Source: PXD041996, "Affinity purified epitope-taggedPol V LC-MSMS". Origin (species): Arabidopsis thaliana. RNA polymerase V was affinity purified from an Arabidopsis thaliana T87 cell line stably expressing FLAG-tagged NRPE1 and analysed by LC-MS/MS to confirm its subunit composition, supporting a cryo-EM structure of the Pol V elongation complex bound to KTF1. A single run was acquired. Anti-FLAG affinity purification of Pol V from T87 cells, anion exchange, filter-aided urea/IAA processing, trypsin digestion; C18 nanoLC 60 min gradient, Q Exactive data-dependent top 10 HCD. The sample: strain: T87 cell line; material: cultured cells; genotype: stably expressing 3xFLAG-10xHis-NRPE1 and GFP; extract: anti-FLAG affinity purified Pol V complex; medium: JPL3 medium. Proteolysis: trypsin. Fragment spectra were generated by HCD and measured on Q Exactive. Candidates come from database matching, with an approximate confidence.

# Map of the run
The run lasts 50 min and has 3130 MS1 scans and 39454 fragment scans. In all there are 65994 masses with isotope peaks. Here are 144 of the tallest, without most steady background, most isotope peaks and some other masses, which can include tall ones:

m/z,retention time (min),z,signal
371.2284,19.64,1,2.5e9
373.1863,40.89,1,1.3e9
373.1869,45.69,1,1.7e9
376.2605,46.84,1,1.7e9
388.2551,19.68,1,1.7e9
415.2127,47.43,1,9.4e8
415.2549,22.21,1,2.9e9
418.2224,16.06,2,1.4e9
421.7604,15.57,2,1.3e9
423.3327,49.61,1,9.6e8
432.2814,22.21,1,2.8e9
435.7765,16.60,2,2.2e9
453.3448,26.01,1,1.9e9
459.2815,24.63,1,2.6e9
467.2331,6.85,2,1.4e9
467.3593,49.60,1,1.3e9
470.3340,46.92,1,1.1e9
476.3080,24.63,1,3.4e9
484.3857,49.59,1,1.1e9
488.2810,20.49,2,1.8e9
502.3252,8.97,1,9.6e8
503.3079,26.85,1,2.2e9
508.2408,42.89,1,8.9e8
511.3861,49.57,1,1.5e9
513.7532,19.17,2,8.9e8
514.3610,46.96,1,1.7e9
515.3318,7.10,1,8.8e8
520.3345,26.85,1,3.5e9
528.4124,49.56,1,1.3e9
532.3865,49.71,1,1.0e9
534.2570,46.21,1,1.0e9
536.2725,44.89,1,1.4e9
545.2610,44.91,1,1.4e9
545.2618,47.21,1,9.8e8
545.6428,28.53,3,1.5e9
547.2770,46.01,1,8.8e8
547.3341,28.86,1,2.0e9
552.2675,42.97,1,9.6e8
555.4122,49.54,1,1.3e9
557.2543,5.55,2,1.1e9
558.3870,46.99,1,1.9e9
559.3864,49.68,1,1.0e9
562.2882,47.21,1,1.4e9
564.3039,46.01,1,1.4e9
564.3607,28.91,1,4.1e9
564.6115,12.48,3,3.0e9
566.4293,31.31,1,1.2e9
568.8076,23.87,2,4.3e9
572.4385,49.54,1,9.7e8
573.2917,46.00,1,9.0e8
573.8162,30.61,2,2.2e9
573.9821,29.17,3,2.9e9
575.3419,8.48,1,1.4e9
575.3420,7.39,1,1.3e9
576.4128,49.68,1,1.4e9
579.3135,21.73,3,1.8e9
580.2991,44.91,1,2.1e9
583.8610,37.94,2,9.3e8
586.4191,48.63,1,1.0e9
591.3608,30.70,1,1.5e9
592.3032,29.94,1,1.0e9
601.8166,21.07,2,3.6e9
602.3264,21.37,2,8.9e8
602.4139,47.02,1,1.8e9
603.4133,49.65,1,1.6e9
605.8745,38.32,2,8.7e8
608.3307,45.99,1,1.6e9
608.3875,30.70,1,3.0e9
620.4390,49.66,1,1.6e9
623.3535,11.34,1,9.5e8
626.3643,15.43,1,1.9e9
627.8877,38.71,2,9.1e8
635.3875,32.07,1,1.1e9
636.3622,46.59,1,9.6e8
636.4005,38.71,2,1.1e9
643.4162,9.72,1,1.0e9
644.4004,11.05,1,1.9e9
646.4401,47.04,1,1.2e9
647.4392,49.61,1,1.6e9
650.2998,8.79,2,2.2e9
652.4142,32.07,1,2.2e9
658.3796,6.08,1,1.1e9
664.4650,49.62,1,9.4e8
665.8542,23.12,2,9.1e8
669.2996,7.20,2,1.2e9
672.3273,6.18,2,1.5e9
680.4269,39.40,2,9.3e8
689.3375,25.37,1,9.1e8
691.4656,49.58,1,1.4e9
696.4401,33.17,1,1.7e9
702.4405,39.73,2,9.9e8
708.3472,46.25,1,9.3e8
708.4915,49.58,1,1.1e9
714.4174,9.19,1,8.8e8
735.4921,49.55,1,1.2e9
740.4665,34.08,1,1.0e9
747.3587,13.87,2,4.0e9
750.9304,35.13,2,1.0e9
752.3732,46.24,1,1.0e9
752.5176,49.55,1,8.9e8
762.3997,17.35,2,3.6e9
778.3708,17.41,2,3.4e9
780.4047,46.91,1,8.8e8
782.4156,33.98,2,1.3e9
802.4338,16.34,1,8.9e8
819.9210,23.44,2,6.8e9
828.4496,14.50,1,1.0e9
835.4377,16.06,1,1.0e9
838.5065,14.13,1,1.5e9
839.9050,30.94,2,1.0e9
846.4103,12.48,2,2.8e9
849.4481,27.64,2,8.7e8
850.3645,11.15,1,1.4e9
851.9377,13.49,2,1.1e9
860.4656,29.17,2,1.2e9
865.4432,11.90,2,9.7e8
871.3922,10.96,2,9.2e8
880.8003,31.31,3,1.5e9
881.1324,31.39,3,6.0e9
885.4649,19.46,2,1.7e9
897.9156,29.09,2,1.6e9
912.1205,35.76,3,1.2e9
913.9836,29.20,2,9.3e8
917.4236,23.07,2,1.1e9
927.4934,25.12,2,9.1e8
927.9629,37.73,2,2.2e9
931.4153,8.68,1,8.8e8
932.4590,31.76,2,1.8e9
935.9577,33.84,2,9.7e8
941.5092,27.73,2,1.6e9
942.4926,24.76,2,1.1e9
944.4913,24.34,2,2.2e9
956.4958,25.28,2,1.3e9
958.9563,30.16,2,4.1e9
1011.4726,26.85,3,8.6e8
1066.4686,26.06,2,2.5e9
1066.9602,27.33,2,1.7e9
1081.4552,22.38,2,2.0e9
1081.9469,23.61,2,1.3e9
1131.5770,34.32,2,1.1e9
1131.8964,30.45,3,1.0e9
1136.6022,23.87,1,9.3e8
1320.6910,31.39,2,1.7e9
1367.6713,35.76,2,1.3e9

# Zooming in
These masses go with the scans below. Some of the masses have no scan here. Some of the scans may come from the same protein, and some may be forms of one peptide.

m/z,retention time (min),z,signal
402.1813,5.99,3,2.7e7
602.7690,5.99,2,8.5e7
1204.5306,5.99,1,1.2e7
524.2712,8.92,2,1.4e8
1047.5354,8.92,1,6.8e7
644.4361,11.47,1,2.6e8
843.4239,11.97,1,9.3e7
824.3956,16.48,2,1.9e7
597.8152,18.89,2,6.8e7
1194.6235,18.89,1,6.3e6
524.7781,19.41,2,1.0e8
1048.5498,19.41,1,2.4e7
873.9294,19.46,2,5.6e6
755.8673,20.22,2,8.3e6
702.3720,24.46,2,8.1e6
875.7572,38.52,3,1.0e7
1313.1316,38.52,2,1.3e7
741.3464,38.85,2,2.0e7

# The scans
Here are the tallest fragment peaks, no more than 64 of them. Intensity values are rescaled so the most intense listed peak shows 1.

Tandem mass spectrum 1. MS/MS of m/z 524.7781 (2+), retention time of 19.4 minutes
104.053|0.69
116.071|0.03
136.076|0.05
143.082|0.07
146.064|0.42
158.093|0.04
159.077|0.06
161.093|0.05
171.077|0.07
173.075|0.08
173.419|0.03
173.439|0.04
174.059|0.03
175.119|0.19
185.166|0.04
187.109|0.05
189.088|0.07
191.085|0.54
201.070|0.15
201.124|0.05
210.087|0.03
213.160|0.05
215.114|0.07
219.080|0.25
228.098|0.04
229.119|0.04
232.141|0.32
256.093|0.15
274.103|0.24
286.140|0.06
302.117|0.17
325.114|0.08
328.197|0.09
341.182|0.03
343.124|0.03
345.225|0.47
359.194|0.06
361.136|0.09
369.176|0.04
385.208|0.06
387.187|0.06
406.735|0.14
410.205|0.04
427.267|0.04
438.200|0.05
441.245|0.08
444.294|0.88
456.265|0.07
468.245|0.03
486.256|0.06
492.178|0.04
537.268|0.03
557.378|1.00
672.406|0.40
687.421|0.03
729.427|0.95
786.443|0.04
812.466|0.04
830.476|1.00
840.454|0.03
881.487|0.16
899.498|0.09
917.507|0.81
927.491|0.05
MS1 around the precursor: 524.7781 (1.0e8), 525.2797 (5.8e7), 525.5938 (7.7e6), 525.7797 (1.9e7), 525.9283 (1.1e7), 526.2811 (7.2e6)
Explained peaks: 175.12 y1 +R; 232.14 y2 +G; 345.23 y3 +I; 444.29 y4 +V; 557.38 y5 +I; 672.41 y6 +D; 729.43 y7 +G; 830.48 y8 +T; 917.51 y9 +S; 219.08 b2 +MS; 492.18 b5 +TGD; 158.09 y1-NH3; 215.11 y2-NH3; 328.20 y3-NH3; 427.27 y4-NH3; 812.47 y8-H2O; 406.74 y8-H2O^2; 899.50 y9-H2O; 201.07 b2-H2O; 302.12 b3-H2O; 191.09 a2; 159.08 int(TG); 161.09 int(ST-CO); 171.08 int(ST-H2O); 185.17 int(IV-CO); 189.09 int(ST); 201.12 int(DI-CO); 213.16 int(IV); 229.12 int(DI); 256.09 int(TGD-H2O); 274.10 int(TGD); 286.14 int(GDI); 361.14 int(STGD); 385.21 int(GDIV); 387.19 int(TGDI); 104.05 Imm-M
Rank 1: MSTGDIVIGR
Reliability: 0.99
Protein: DNA-directed RNA polymerases IV and V subunit 2 (NRPD2, Q9LK40) (or a close relative)

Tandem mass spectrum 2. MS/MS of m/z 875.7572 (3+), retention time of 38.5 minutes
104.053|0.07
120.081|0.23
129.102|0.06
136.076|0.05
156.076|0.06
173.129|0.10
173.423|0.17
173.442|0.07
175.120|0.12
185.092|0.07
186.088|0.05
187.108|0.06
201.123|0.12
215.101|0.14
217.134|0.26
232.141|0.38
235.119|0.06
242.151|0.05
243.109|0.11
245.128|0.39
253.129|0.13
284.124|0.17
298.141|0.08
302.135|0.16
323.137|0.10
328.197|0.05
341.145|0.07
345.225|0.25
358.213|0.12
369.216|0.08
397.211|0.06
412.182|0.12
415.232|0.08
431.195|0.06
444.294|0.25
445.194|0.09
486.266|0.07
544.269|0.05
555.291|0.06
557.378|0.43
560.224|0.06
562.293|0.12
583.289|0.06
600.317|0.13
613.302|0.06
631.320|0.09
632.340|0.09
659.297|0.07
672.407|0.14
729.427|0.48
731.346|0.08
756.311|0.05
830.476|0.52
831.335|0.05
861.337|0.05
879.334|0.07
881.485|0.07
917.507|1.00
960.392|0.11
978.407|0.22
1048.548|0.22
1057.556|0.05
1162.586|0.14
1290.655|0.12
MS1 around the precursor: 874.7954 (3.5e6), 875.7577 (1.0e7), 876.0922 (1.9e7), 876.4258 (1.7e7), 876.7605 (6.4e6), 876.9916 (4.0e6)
Relative to scan 1, this peptide measures about 1576.71 Da heavier. Recurring here: scan 1's y2, y3, y4, y5, y6, y7, y8 and y9.
Explained peaks: 175.12 y1 +R; 232.14 y2 +G; 345.23 y3 +I; 444.29 y4 +V; 557.38 y5 +I; 672.41 y6 +D; 729.43 y7 +G; 830.48 y8 +T; 917.51 y9 +S; 1048.55 y10 +M; 1162.59 y11 +N; 1290.66 y13 +GA; 215.10 b2 +VD; 302.14 b3 +S; 544.27 b5 +LE; 659.30 b6 +D; 831.34 b8 +DG; 978.41 b9 +F; 328.20 y3-NH3; 284.12 b3-H2O; 397.21 b4-H2O; 756.31 b7-H2O; 960.39 b9-H2O; 187.11 a2; 173.13 int(SL-CO); 186.09 int(AN); 201.12 int(SL); 217.13 int(FP-CO); 242.15 int(IGA); 243.11 int(GAN); 245.13 int(FP); 358.21 int(PFI); 415.23 int(PFIG); 445.19 int(DSLE); 600.32 int(PFIGAN); 104.05 Imm-M; 120.08 Imm-F
Rank 1: VDSLEDDGFPFIGANMSTGDIVIGR
Reliability: 0.99
Protein: DNA-directed RNA polymerases IV and V subunit 2 (NRPD2, Q9LK40) (or a close relative)

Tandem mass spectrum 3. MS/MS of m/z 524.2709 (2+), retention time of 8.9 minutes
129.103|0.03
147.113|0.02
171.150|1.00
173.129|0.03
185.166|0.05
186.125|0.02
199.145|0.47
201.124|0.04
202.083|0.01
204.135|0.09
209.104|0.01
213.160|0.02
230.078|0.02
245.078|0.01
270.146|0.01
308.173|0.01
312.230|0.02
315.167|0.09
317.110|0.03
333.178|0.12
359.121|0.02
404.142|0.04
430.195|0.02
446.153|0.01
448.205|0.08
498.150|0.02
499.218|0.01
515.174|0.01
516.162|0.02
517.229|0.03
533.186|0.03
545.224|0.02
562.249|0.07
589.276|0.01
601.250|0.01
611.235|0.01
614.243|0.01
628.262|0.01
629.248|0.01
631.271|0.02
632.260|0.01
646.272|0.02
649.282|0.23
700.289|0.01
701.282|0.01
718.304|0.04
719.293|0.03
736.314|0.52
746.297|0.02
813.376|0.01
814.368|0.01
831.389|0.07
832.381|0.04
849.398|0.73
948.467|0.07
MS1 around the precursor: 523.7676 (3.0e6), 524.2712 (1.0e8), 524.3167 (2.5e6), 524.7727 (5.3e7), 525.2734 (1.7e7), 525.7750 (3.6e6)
Explained peaks: 147.11 y1 +K; 204.14 y2 +G; 333.18 y3 +E; 448.21 y4 +D; 562.25 y5 +N; 649.28 y6 +S; 736.31 y7 +S; 849.40 y8 +L; 948.47 y9 +V; 199.15 b2 +VV; 312.23 b3 +L; 129.10 y1-H2O; 186.13 y2-H2O; 315.17 y3-H2O; 430.20 y4-H2O; 545.22 y5-NH3; 631.27 y6-H2O; 632.26 y6-NH3; 718.30 y7-H2O; 719.29 y7-NH3; 831.39 y8-H2O; 171.15 a2; 173.13 int(LS-CO); 185.17 int(VL-CO); 201.12 int(LS); 202.08 int(SN); 213.16 int(VL); 230.08 int(ND); 245.08 int(DE); 317.11 int(SND); 359.12 int(NDE); 404.14 int(SSND); 446.15 int(SNDE)
Rank 1: VVLSSNDEGK
Reliability: 0.99
Protein: DNA-directed RNA polymerases IV and V subunit 2 (NRPD2, Q9LK40) (or a close relative)

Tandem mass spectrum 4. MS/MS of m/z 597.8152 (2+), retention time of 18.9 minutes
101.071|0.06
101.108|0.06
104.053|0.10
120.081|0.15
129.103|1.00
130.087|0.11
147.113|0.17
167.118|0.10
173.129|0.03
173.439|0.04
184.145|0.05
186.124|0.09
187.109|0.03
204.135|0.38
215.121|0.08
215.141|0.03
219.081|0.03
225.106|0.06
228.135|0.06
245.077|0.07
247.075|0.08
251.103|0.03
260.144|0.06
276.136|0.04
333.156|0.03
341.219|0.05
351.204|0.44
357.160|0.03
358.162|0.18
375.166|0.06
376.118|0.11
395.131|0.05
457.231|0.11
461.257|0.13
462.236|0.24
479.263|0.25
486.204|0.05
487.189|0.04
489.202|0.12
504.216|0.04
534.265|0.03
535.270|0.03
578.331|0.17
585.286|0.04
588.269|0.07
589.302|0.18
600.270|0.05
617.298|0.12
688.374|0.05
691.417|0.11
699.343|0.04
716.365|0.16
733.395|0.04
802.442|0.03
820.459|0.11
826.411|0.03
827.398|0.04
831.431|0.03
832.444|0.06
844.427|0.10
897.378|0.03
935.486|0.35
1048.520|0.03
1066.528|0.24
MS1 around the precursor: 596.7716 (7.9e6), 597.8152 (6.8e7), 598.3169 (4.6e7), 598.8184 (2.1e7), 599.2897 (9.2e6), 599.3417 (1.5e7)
Explained peaks: 147.11 y1 +K; 204.14 y2 +G; 351.20 y3 +F; 479.26 y4 +Q; 578.33 y5 +V; 691.42 y6 +L; 820.46 y7 +E; 935.49 y8 +D; 1066.53 y9 +M; 260.14 b2 +KM; 504.22 b4 +DE; 617.30 b5 +L; 716.37 b6 +V; 844.43 b7 +Q; 1048.52 b9 +FG; 129.10 y1-H2O; 130.09 y1-NH3; 186.12 y2-H2O; 187.11 y2-NH3; 462.24 y4-NH3; 802.44 y7-H2O; 357.16 b3-H2O; 486.20 b4-H2O; 487.19 b4-NH3; 600.27 b5-NH3; 699.34 b6-NH3; 826.41 b7-H2O; 827.40 b7-NH3; 101.11 a1; 688.37 a6; 589.30 prec-NH3^2; 219.08 int(MD-CO); 228.14 int(VQ); 245.08 int(DE); 247.08 int(MD); 276.14 int(QF); 333.16 int(QFG); 341.22 int(LVQ); 358.16 int(DEL); 376.12 int(MDE); 457.23 int(DELV); 489.20 int(MDEL); 101.07 Imm-Q; 104.05 Imm-M; 120.08 Imm-F
Rank 1: KMDELVQFGK
Reliability: 0.99
Protein: DNA-directed RNA polymerases IV and V subunit 2 (NRPD2, Q9LK40) (or a close relative)

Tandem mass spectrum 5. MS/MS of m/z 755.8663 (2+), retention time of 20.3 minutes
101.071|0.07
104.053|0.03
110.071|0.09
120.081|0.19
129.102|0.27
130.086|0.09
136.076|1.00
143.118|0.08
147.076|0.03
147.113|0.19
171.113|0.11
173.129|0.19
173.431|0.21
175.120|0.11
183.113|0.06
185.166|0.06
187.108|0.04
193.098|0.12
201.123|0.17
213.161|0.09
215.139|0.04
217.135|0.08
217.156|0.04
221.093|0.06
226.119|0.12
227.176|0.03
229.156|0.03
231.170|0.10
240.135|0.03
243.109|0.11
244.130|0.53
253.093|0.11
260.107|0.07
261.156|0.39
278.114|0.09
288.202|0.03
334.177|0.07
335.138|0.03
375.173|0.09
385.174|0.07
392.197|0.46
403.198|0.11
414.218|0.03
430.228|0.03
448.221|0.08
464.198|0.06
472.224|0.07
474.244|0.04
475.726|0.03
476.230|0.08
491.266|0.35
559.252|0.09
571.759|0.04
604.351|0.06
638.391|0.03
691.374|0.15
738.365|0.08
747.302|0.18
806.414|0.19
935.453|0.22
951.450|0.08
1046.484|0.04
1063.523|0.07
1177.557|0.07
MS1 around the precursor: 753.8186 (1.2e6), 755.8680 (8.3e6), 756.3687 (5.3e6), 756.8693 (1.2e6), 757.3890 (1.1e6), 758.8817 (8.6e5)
Explained peaks: 147.11 y1 +K; 261.16 y2 +N; 392.20 y3 +M; 491.27 y4 +V; 604.35 y5 +I; 806.41 y7 +DS; 935.45 y8 +E; 1063.52 y9 +Q; 1177.56 y10 +N; 171.11 b2 +LG; 334.18 b3 +Y; 448.22 b4 +N; 129.10 y1-H2O; 130.09 y1-NH3; 244.13 y2-NH3; 375.17 y3-NH3; 474.24 y4-NH3; 1046.48 y9-NH3; 559.25 b5-NH3; 143.12 a2; 173.13 int(SI-CO); 183.11 int(SI-H2O); 185.17 int(IV-CO); 193.10 int(GY-CO); 201.12 int(SI); 213.16 int(IV); 221.09 int(GY); 243.11 int(NQ); 278.11 int(YN); 335.14 int(GYN); 101.07 Imm-Q; 104.05 Imm-M; 136.08 Imm-Y
Rank 1: LGYNQEDSIVMNK
Reliability: 0.99
Protein: DNA-directed RNA polymerases IV and V subunit 2 (NRPD2, Q9LK40) (or a close relative)

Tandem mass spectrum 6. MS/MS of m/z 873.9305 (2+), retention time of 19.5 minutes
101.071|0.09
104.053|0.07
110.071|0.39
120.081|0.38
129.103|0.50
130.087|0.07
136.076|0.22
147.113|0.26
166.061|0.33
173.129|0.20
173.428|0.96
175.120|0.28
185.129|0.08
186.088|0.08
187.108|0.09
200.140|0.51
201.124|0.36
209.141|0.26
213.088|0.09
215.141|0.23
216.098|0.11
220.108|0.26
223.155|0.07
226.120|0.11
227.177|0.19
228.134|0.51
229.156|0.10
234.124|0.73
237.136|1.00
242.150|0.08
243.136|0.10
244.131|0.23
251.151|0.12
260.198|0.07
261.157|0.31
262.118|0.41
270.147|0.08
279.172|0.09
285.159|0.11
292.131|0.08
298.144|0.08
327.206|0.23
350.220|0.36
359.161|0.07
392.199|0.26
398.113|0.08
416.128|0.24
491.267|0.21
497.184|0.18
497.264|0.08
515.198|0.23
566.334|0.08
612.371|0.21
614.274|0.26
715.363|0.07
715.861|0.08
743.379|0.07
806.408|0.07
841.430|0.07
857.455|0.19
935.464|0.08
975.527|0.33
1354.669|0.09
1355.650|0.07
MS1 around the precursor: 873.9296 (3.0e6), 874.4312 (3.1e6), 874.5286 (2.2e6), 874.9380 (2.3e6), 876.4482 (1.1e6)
Relative to scan 5, this peptide measures about 236.13 Da heavier. The peaks in common include that scan's y1, y2, y3, y4, y7 and y8.
Explained peaks: 147.11 y1 +K; 261.16 y2 +N; 392.20 y3 +M; 491.27 y4 +V; 806.41 y7 +DSI; 935.46 y8 +E; 237.14 b2 +VH; 350.22 b3 +L; 1355.65 b12; 129.10 y1-H2O; 130.09 y1-NH3; 244.13 y2-NH3; 209.14 a2; 101.07 Imm-Q; 104.05 Imm-M; 110.07 Imm-H; 136.08 Imm-Y
Rank 1: VHLGYNQEDSIVMNK
Reliability: 0.99
Protein: DNA-directed RNA polymerases IV and V subunit 2 (NRPD2, Q9LK40) (or a close relative)

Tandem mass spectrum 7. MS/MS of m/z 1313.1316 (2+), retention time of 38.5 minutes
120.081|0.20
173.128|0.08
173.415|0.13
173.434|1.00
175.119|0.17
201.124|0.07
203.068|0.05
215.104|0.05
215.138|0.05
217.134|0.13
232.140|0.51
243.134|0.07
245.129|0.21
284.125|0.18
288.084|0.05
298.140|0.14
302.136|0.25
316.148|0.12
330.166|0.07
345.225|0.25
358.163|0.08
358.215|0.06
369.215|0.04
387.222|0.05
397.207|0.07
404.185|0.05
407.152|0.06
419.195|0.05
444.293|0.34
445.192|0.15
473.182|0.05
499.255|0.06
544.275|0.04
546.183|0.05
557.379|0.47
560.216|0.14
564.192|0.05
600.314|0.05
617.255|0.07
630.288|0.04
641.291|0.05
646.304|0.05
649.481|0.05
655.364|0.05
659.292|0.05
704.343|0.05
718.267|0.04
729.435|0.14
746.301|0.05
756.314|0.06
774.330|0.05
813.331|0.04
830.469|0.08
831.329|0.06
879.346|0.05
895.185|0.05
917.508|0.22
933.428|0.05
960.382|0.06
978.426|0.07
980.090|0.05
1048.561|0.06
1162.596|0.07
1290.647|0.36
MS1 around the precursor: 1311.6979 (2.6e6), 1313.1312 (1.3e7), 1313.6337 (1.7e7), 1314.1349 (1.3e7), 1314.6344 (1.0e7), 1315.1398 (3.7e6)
The same neutral mass as scan 2, at another charge and at about the same time. Shared peaks include scan 2's y4, y5, y7, y8, y9, y10, y11 and y13.
Explained peaks: 175.12 y1 +R; 232.14 y2 +G; 345.23 y3 +I; 444.29 y4 +V; 557.38 y5 +I; 729.44 y7 +GD; 830.47 y8 +T; 917.51 y9 +S; 1048.56 y10 +M; 1162.60 y11 +N; 1290.65 y13 +GA; 215.10 b2 +VD; 302.14 b3 +S; 659.29 b6 +LED; 774.33 b7 +D; 831.33 b8 +G; 284.13 b3-H2O; 397.21 b4-H2O; 756.31 b7-H2O; 813.33 b8-H2O; 960.38 b9-H2O; 173.13 int(SL-CO); 201.12 int(SL); 203.07 int(DS); 215.14 int(LE-CO); 217.13 int(FP-CO); 243.13 int(LE); 245.13 int(FP); 288.08 int(DDG); 330.17 int(SLE); 358.16 int(LED); 358.22 int(PFI); 445.19 int(DSLE); 600.31 int(PFIGAN); 120.08 Imm-F
Rank 1: VDSLEDDGFPFIGANMSTGDIVIGR
Reliability: 0.99
Protein: DNA-directed RNA polymerases IV and V subunit 2 (NRPD2, Q9LK40) (or a close relative)

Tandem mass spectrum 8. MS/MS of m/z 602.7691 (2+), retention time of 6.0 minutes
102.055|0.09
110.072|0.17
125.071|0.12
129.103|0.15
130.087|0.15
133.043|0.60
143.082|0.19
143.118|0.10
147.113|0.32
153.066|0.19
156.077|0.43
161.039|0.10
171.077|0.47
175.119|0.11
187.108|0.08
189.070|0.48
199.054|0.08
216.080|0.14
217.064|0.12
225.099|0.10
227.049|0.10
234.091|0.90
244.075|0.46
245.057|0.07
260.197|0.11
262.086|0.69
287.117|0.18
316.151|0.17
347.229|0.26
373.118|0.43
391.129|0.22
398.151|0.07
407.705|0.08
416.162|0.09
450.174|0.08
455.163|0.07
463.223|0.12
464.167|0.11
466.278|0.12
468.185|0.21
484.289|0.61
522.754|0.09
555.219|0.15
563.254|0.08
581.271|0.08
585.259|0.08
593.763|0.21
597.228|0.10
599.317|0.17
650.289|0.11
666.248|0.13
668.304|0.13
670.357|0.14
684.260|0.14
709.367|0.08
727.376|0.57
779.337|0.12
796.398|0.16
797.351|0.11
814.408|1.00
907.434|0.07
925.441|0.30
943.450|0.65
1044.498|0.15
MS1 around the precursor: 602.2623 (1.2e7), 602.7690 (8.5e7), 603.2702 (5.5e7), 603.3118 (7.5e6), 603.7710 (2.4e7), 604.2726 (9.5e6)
Explained peaks: 147.11 y1 +K; 260.20 y2 +I; 347.23 y3 +S; 484.29 y4 +H; 599.32 y5 +D; 670.36 y6 +A; 727.38 y7 +G; 814.41 y8 +S; 407.71 y8^2; 943.45 y9 +E; 1044.50 y10 +T; 522.75 y10^2; 262.09 b2 +C(+57.02)T; 391.13 b3 +E; 129.10 y1-H2O; 130.09 y1-NH3; 466.28 y4-H2O; 709.37 y7-H2O; 796.40 y8-H2O; 925.44 y9-H2O; 463.22 y9-H2O^2; 244.08 b2-H2O; 373.12 b3-H2O; 464.17 b9-H2O^2; 133.04 a1; 234.09 a2; 593.76 prec-H2O^2; 225.10 int(HS); 102.06 Imm-E; 110.07 Imm-H
Rank 1: C(+57.02)TESGADHSIK
Reliability: 0.99
Protein: DNA-directed RNA polymerases IV and V subunit 2 (NRPD2, Q9LK40) (or a close relative)

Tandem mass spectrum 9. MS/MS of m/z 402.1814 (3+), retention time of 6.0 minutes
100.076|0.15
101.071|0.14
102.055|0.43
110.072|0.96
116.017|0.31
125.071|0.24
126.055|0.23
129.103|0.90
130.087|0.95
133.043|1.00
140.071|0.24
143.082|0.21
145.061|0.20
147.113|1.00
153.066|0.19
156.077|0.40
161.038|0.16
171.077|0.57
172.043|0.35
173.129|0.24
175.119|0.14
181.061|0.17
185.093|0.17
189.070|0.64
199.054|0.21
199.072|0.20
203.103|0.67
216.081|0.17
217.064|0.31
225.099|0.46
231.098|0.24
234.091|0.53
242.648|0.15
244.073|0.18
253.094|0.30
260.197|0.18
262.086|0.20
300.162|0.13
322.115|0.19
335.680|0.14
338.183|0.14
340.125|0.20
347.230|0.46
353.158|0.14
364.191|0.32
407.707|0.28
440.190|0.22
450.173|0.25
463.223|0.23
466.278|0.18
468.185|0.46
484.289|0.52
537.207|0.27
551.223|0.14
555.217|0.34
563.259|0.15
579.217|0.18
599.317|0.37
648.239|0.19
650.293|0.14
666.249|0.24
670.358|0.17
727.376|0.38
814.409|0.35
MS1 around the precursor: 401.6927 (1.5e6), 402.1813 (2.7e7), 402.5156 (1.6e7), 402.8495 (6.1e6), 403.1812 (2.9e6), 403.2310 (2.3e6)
The same neutral mass as scan 8, at another charge and at about the same time. The peaks in common include scan 8's y2, y3, y4, y5, y6, y7, y8 and y8^2.
Explained peaks: 147.11 y1 +K; 260.20 y2 +I; 347.23 y3 +S; 484.29 y4 +H; 242.65 y4^2; 599.32 y5 +D; 300.16 y5^2; 670.36 y6 +A; 335.68 y6^2; 727.38 y7 +G; 364.19 y7^2; 814.41 y8 +S; 407.71 y8^2; 262.09 b2 +C(+57.02)T; 129.10 y1-H2O; 130.09 y1-NH3; 466.28 y4-H2O; 463.22 y9-H2O^2; 244.07 b2-H2O; 133.04 a1; 234.09 a2; 145.06 int(SG); 203.10 int(TE-CO); 225.10 int(HS); 231.10 int(TE); 253.09 int(DH); 322.12 int(DHS-H2O); 338.18 int(HSI); 340.13 int(DHS); 102.06 Imm-E; 110.07 Imm-H
Rank 1: C(+57.02)TESGADHSIK
Reliability: 0.99
Protein: DNA-directed RNA polymerases IV and V subunit 2 (NRPD2, Q9LK40) (or a close relative)

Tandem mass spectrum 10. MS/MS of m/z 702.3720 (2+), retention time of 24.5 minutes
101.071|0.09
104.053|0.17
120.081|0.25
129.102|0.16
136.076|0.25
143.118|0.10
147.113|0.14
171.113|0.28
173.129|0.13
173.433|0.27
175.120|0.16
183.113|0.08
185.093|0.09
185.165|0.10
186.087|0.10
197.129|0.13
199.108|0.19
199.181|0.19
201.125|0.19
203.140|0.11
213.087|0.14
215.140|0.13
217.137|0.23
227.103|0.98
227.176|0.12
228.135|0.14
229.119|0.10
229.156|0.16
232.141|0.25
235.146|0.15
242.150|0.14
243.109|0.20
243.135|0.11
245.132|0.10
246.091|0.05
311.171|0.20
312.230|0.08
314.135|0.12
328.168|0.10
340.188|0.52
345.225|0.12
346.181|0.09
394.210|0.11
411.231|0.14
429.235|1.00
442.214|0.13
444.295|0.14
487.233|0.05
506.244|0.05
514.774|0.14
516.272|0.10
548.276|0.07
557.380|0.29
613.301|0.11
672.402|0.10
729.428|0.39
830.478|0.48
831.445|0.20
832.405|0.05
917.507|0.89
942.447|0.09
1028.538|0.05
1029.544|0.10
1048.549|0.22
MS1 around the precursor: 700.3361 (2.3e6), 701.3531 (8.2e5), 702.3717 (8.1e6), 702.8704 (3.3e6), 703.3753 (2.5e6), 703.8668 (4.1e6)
Against scan 1, the neutral mass is about 355.19 Da heavier. Recurring here: scan 1's y2, y3, y4, y5, y6, y7, y8 and y9.
Explained peaks: 175.12 y1 +R; 232.14 y2 +G; 345.23 y3 +I; 444.30 y4 +V; 557.38 y5 +I; 672.40 y6 +D; 729.43 y7 +G; 830.48 y8 +T; 917.51 y9 +S; 1048.55 y10 +M; 171.11 b2 +IG; 242.15 b3 +A; 487.23 b5 +NM; 143.12 a2; 243.11 int(GAN); 104.05 Imm-M
Rank 1: IGANMSTGDIVIGR
Reliability: 0.99
Protein: DNA-directed RNA polymerases IV and V subunit 2 (NRPD2, Q9LK40) (or a close relative)

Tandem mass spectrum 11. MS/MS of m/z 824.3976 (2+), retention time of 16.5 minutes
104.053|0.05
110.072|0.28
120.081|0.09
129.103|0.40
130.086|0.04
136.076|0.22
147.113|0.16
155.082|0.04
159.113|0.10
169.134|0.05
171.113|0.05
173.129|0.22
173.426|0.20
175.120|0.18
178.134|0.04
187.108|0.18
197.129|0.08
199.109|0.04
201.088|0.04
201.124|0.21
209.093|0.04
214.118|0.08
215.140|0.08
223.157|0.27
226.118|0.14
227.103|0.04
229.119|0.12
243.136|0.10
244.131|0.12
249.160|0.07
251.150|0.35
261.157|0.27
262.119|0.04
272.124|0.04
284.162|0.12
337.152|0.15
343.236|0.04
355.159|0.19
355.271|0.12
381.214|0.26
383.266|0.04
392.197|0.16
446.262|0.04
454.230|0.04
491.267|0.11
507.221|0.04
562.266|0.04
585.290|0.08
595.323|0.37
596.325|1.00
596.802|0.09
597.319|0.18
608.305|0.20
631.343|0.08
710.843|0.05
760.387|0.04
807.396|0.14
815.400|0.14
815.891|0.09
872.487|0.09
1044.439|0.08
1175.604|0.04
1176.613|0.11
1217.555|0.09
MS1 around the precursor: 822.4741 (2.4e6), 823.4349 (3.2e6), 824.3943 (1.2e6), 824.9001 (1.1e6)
Relative to scan 6, this peptide measures about 99.07 Da lighter. Recurring here: scan 6's y1, y2, y3 and y4. Moved by the same mass: that scan's b3 to 251.15 (b2 here).
Explained peaks: 147.11 y1 +K; 261.16 y2 +N; 392.20 y3 +M; 491.27 y4 +V; 251.15 b2 +HL; 1044.44 b9; 129.10 y1-H2O; 130.09 y1-NH3; 244.13 y2-NH3; 223.16 a2; 104.05 Imm-M; 110.07 Imm-H; 136.08 Imm-Y
Rank 1: HLGYNQEDSIVMNK
Reliability: 0.90
Protein: DNA-directed RNA polymerases IV and V subunit 2 (NRPD2, Q9LK40) (or a close relative)

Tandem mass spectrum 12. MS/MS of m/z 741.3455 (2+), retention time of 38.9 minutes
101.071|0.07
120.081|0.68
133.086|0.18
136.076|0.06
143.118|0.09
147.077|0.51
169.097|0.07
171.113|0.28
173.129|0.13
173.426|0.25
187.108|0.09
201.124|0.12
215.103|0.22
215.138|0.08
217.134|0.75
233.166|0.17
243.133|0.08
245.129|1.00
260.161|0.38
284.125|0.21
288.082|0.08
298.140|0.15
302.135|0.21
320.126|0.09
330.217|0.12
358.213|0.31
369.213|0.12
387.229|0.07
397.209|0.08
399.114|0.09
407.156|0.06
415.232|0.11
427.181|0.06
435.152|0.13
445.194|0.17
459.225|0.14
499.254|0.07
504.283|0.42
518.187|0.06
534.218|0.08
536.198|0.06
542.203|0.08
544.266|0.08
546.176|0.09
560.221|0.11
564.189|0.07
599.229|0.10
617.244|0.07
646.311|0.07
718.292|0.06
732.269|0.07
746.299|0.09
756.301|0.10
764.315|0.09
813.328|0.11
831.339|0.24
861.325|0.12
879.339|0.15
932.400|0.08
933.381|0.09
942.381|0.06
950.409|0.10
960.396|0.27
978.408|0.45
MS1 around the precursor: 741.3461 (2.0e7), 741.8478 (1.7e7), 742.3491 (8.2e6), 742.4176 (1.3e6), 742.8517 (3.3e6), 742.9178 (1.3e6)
Relative to scan 7, this peptide measures about 1143.57 Da lighter. The peaks in common include that scan's b2, b3 and b8. Moved by the same mass: scan 7's y13 to 147.08 (y2 here).
Explained peaks: 147.08 y2 +GA; 260.16 y3 +I; 504.28 y5 +PF; 215.10 b2 +VD; 302.14 b3 +S; 544.27 b5 +LE; 831.34 b8 +DDG; 978.41 b9 +F; 284.13 b3-H2O; 397.21 b4-H2O; 756.30 b7-H2O; 813.33 b8-H2O; 960.40 b9-H2O; 187.11 a2; 950.41 a9; 288.08 int(DDG); 320.13 int(DGF); 358.21 int(PFI); 415.23 int(PFIG); 435.15 int(DDGF); 445.19 int(DSLE); 120.08 Imm-F
Rank 1: VDSLEDDGFPFIGA
Reliability: 0.99
Protein: DNA-directed RNA polymerases IV and V subunit 2 (NRPD2, Q9LK40) (or a close relative)

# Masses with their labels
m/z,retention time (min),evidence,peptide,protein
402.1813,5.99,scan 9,C(+57.02)TESGADHSIK,NRPD2 (or a close relative)
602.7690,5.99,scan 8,C(+57.02)TESGADHSIK,NRPD2 (or a close relative)
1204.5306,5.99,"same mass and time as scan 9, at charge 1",C(+57.02)TESGADHSIK,NRPD2 (or a close relative)
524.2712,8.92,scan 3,VVLSSNDEGK,NRPD2 (or a close relative)
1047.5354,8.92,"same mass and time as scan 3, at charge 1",VVLSSNDEGK,NRPD2 (or a close relative)
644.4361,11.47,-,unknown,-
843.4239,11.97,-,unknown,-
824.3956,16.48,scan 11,HLGYNQEDSIVMNK,NRPD2 (or a close relative)
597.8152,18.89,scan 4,KMDELVQFGK,NRPD2 (or a close relative)
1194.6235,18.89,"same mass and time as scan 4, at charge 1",KMDELVQFGK,NRPD2 (or a close relative)
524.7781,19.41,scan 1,MSTGDIVIGR,NRPD2 (or a close relative)
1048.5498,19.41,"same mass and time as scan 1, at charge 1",MSTGDIVIGR,NRPD2 (or a close relative)
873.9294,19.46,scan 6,VHLGYNQEDSIVMNK,NRPD2 (or a close relative)
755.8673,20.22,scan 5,LGYNQEDSIVMNK,NRPD2 (or a close relative)
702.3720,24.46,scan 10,IGANMSTGDIVIGR,NRPD2 (or a close relative)
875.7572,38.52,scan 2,VDSLEDDGFPFIGANMSTGDIVIGR,NRPD2 (or a close relative)
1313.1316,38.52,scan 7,VDSLEDDGFPFIGANMSTGDIVIGR,NRPD2 (or a close relative)
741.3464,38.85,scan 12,VDSLEDDGFPFIGA,NRPD2 (or a close relative)

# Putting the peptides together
- Scans 1, 2, 3, 4, 5, 6, 7, 8, 9, 10, 11 and 12: 10 peptides of DNA-directed RNA polymerases IV and V subunit 2 (NRPD2, Q9LK40). These scans cover residues 778-792, 822-831, 839-874 and 886-895 of its 1172 residues. Each could also come from a close relative.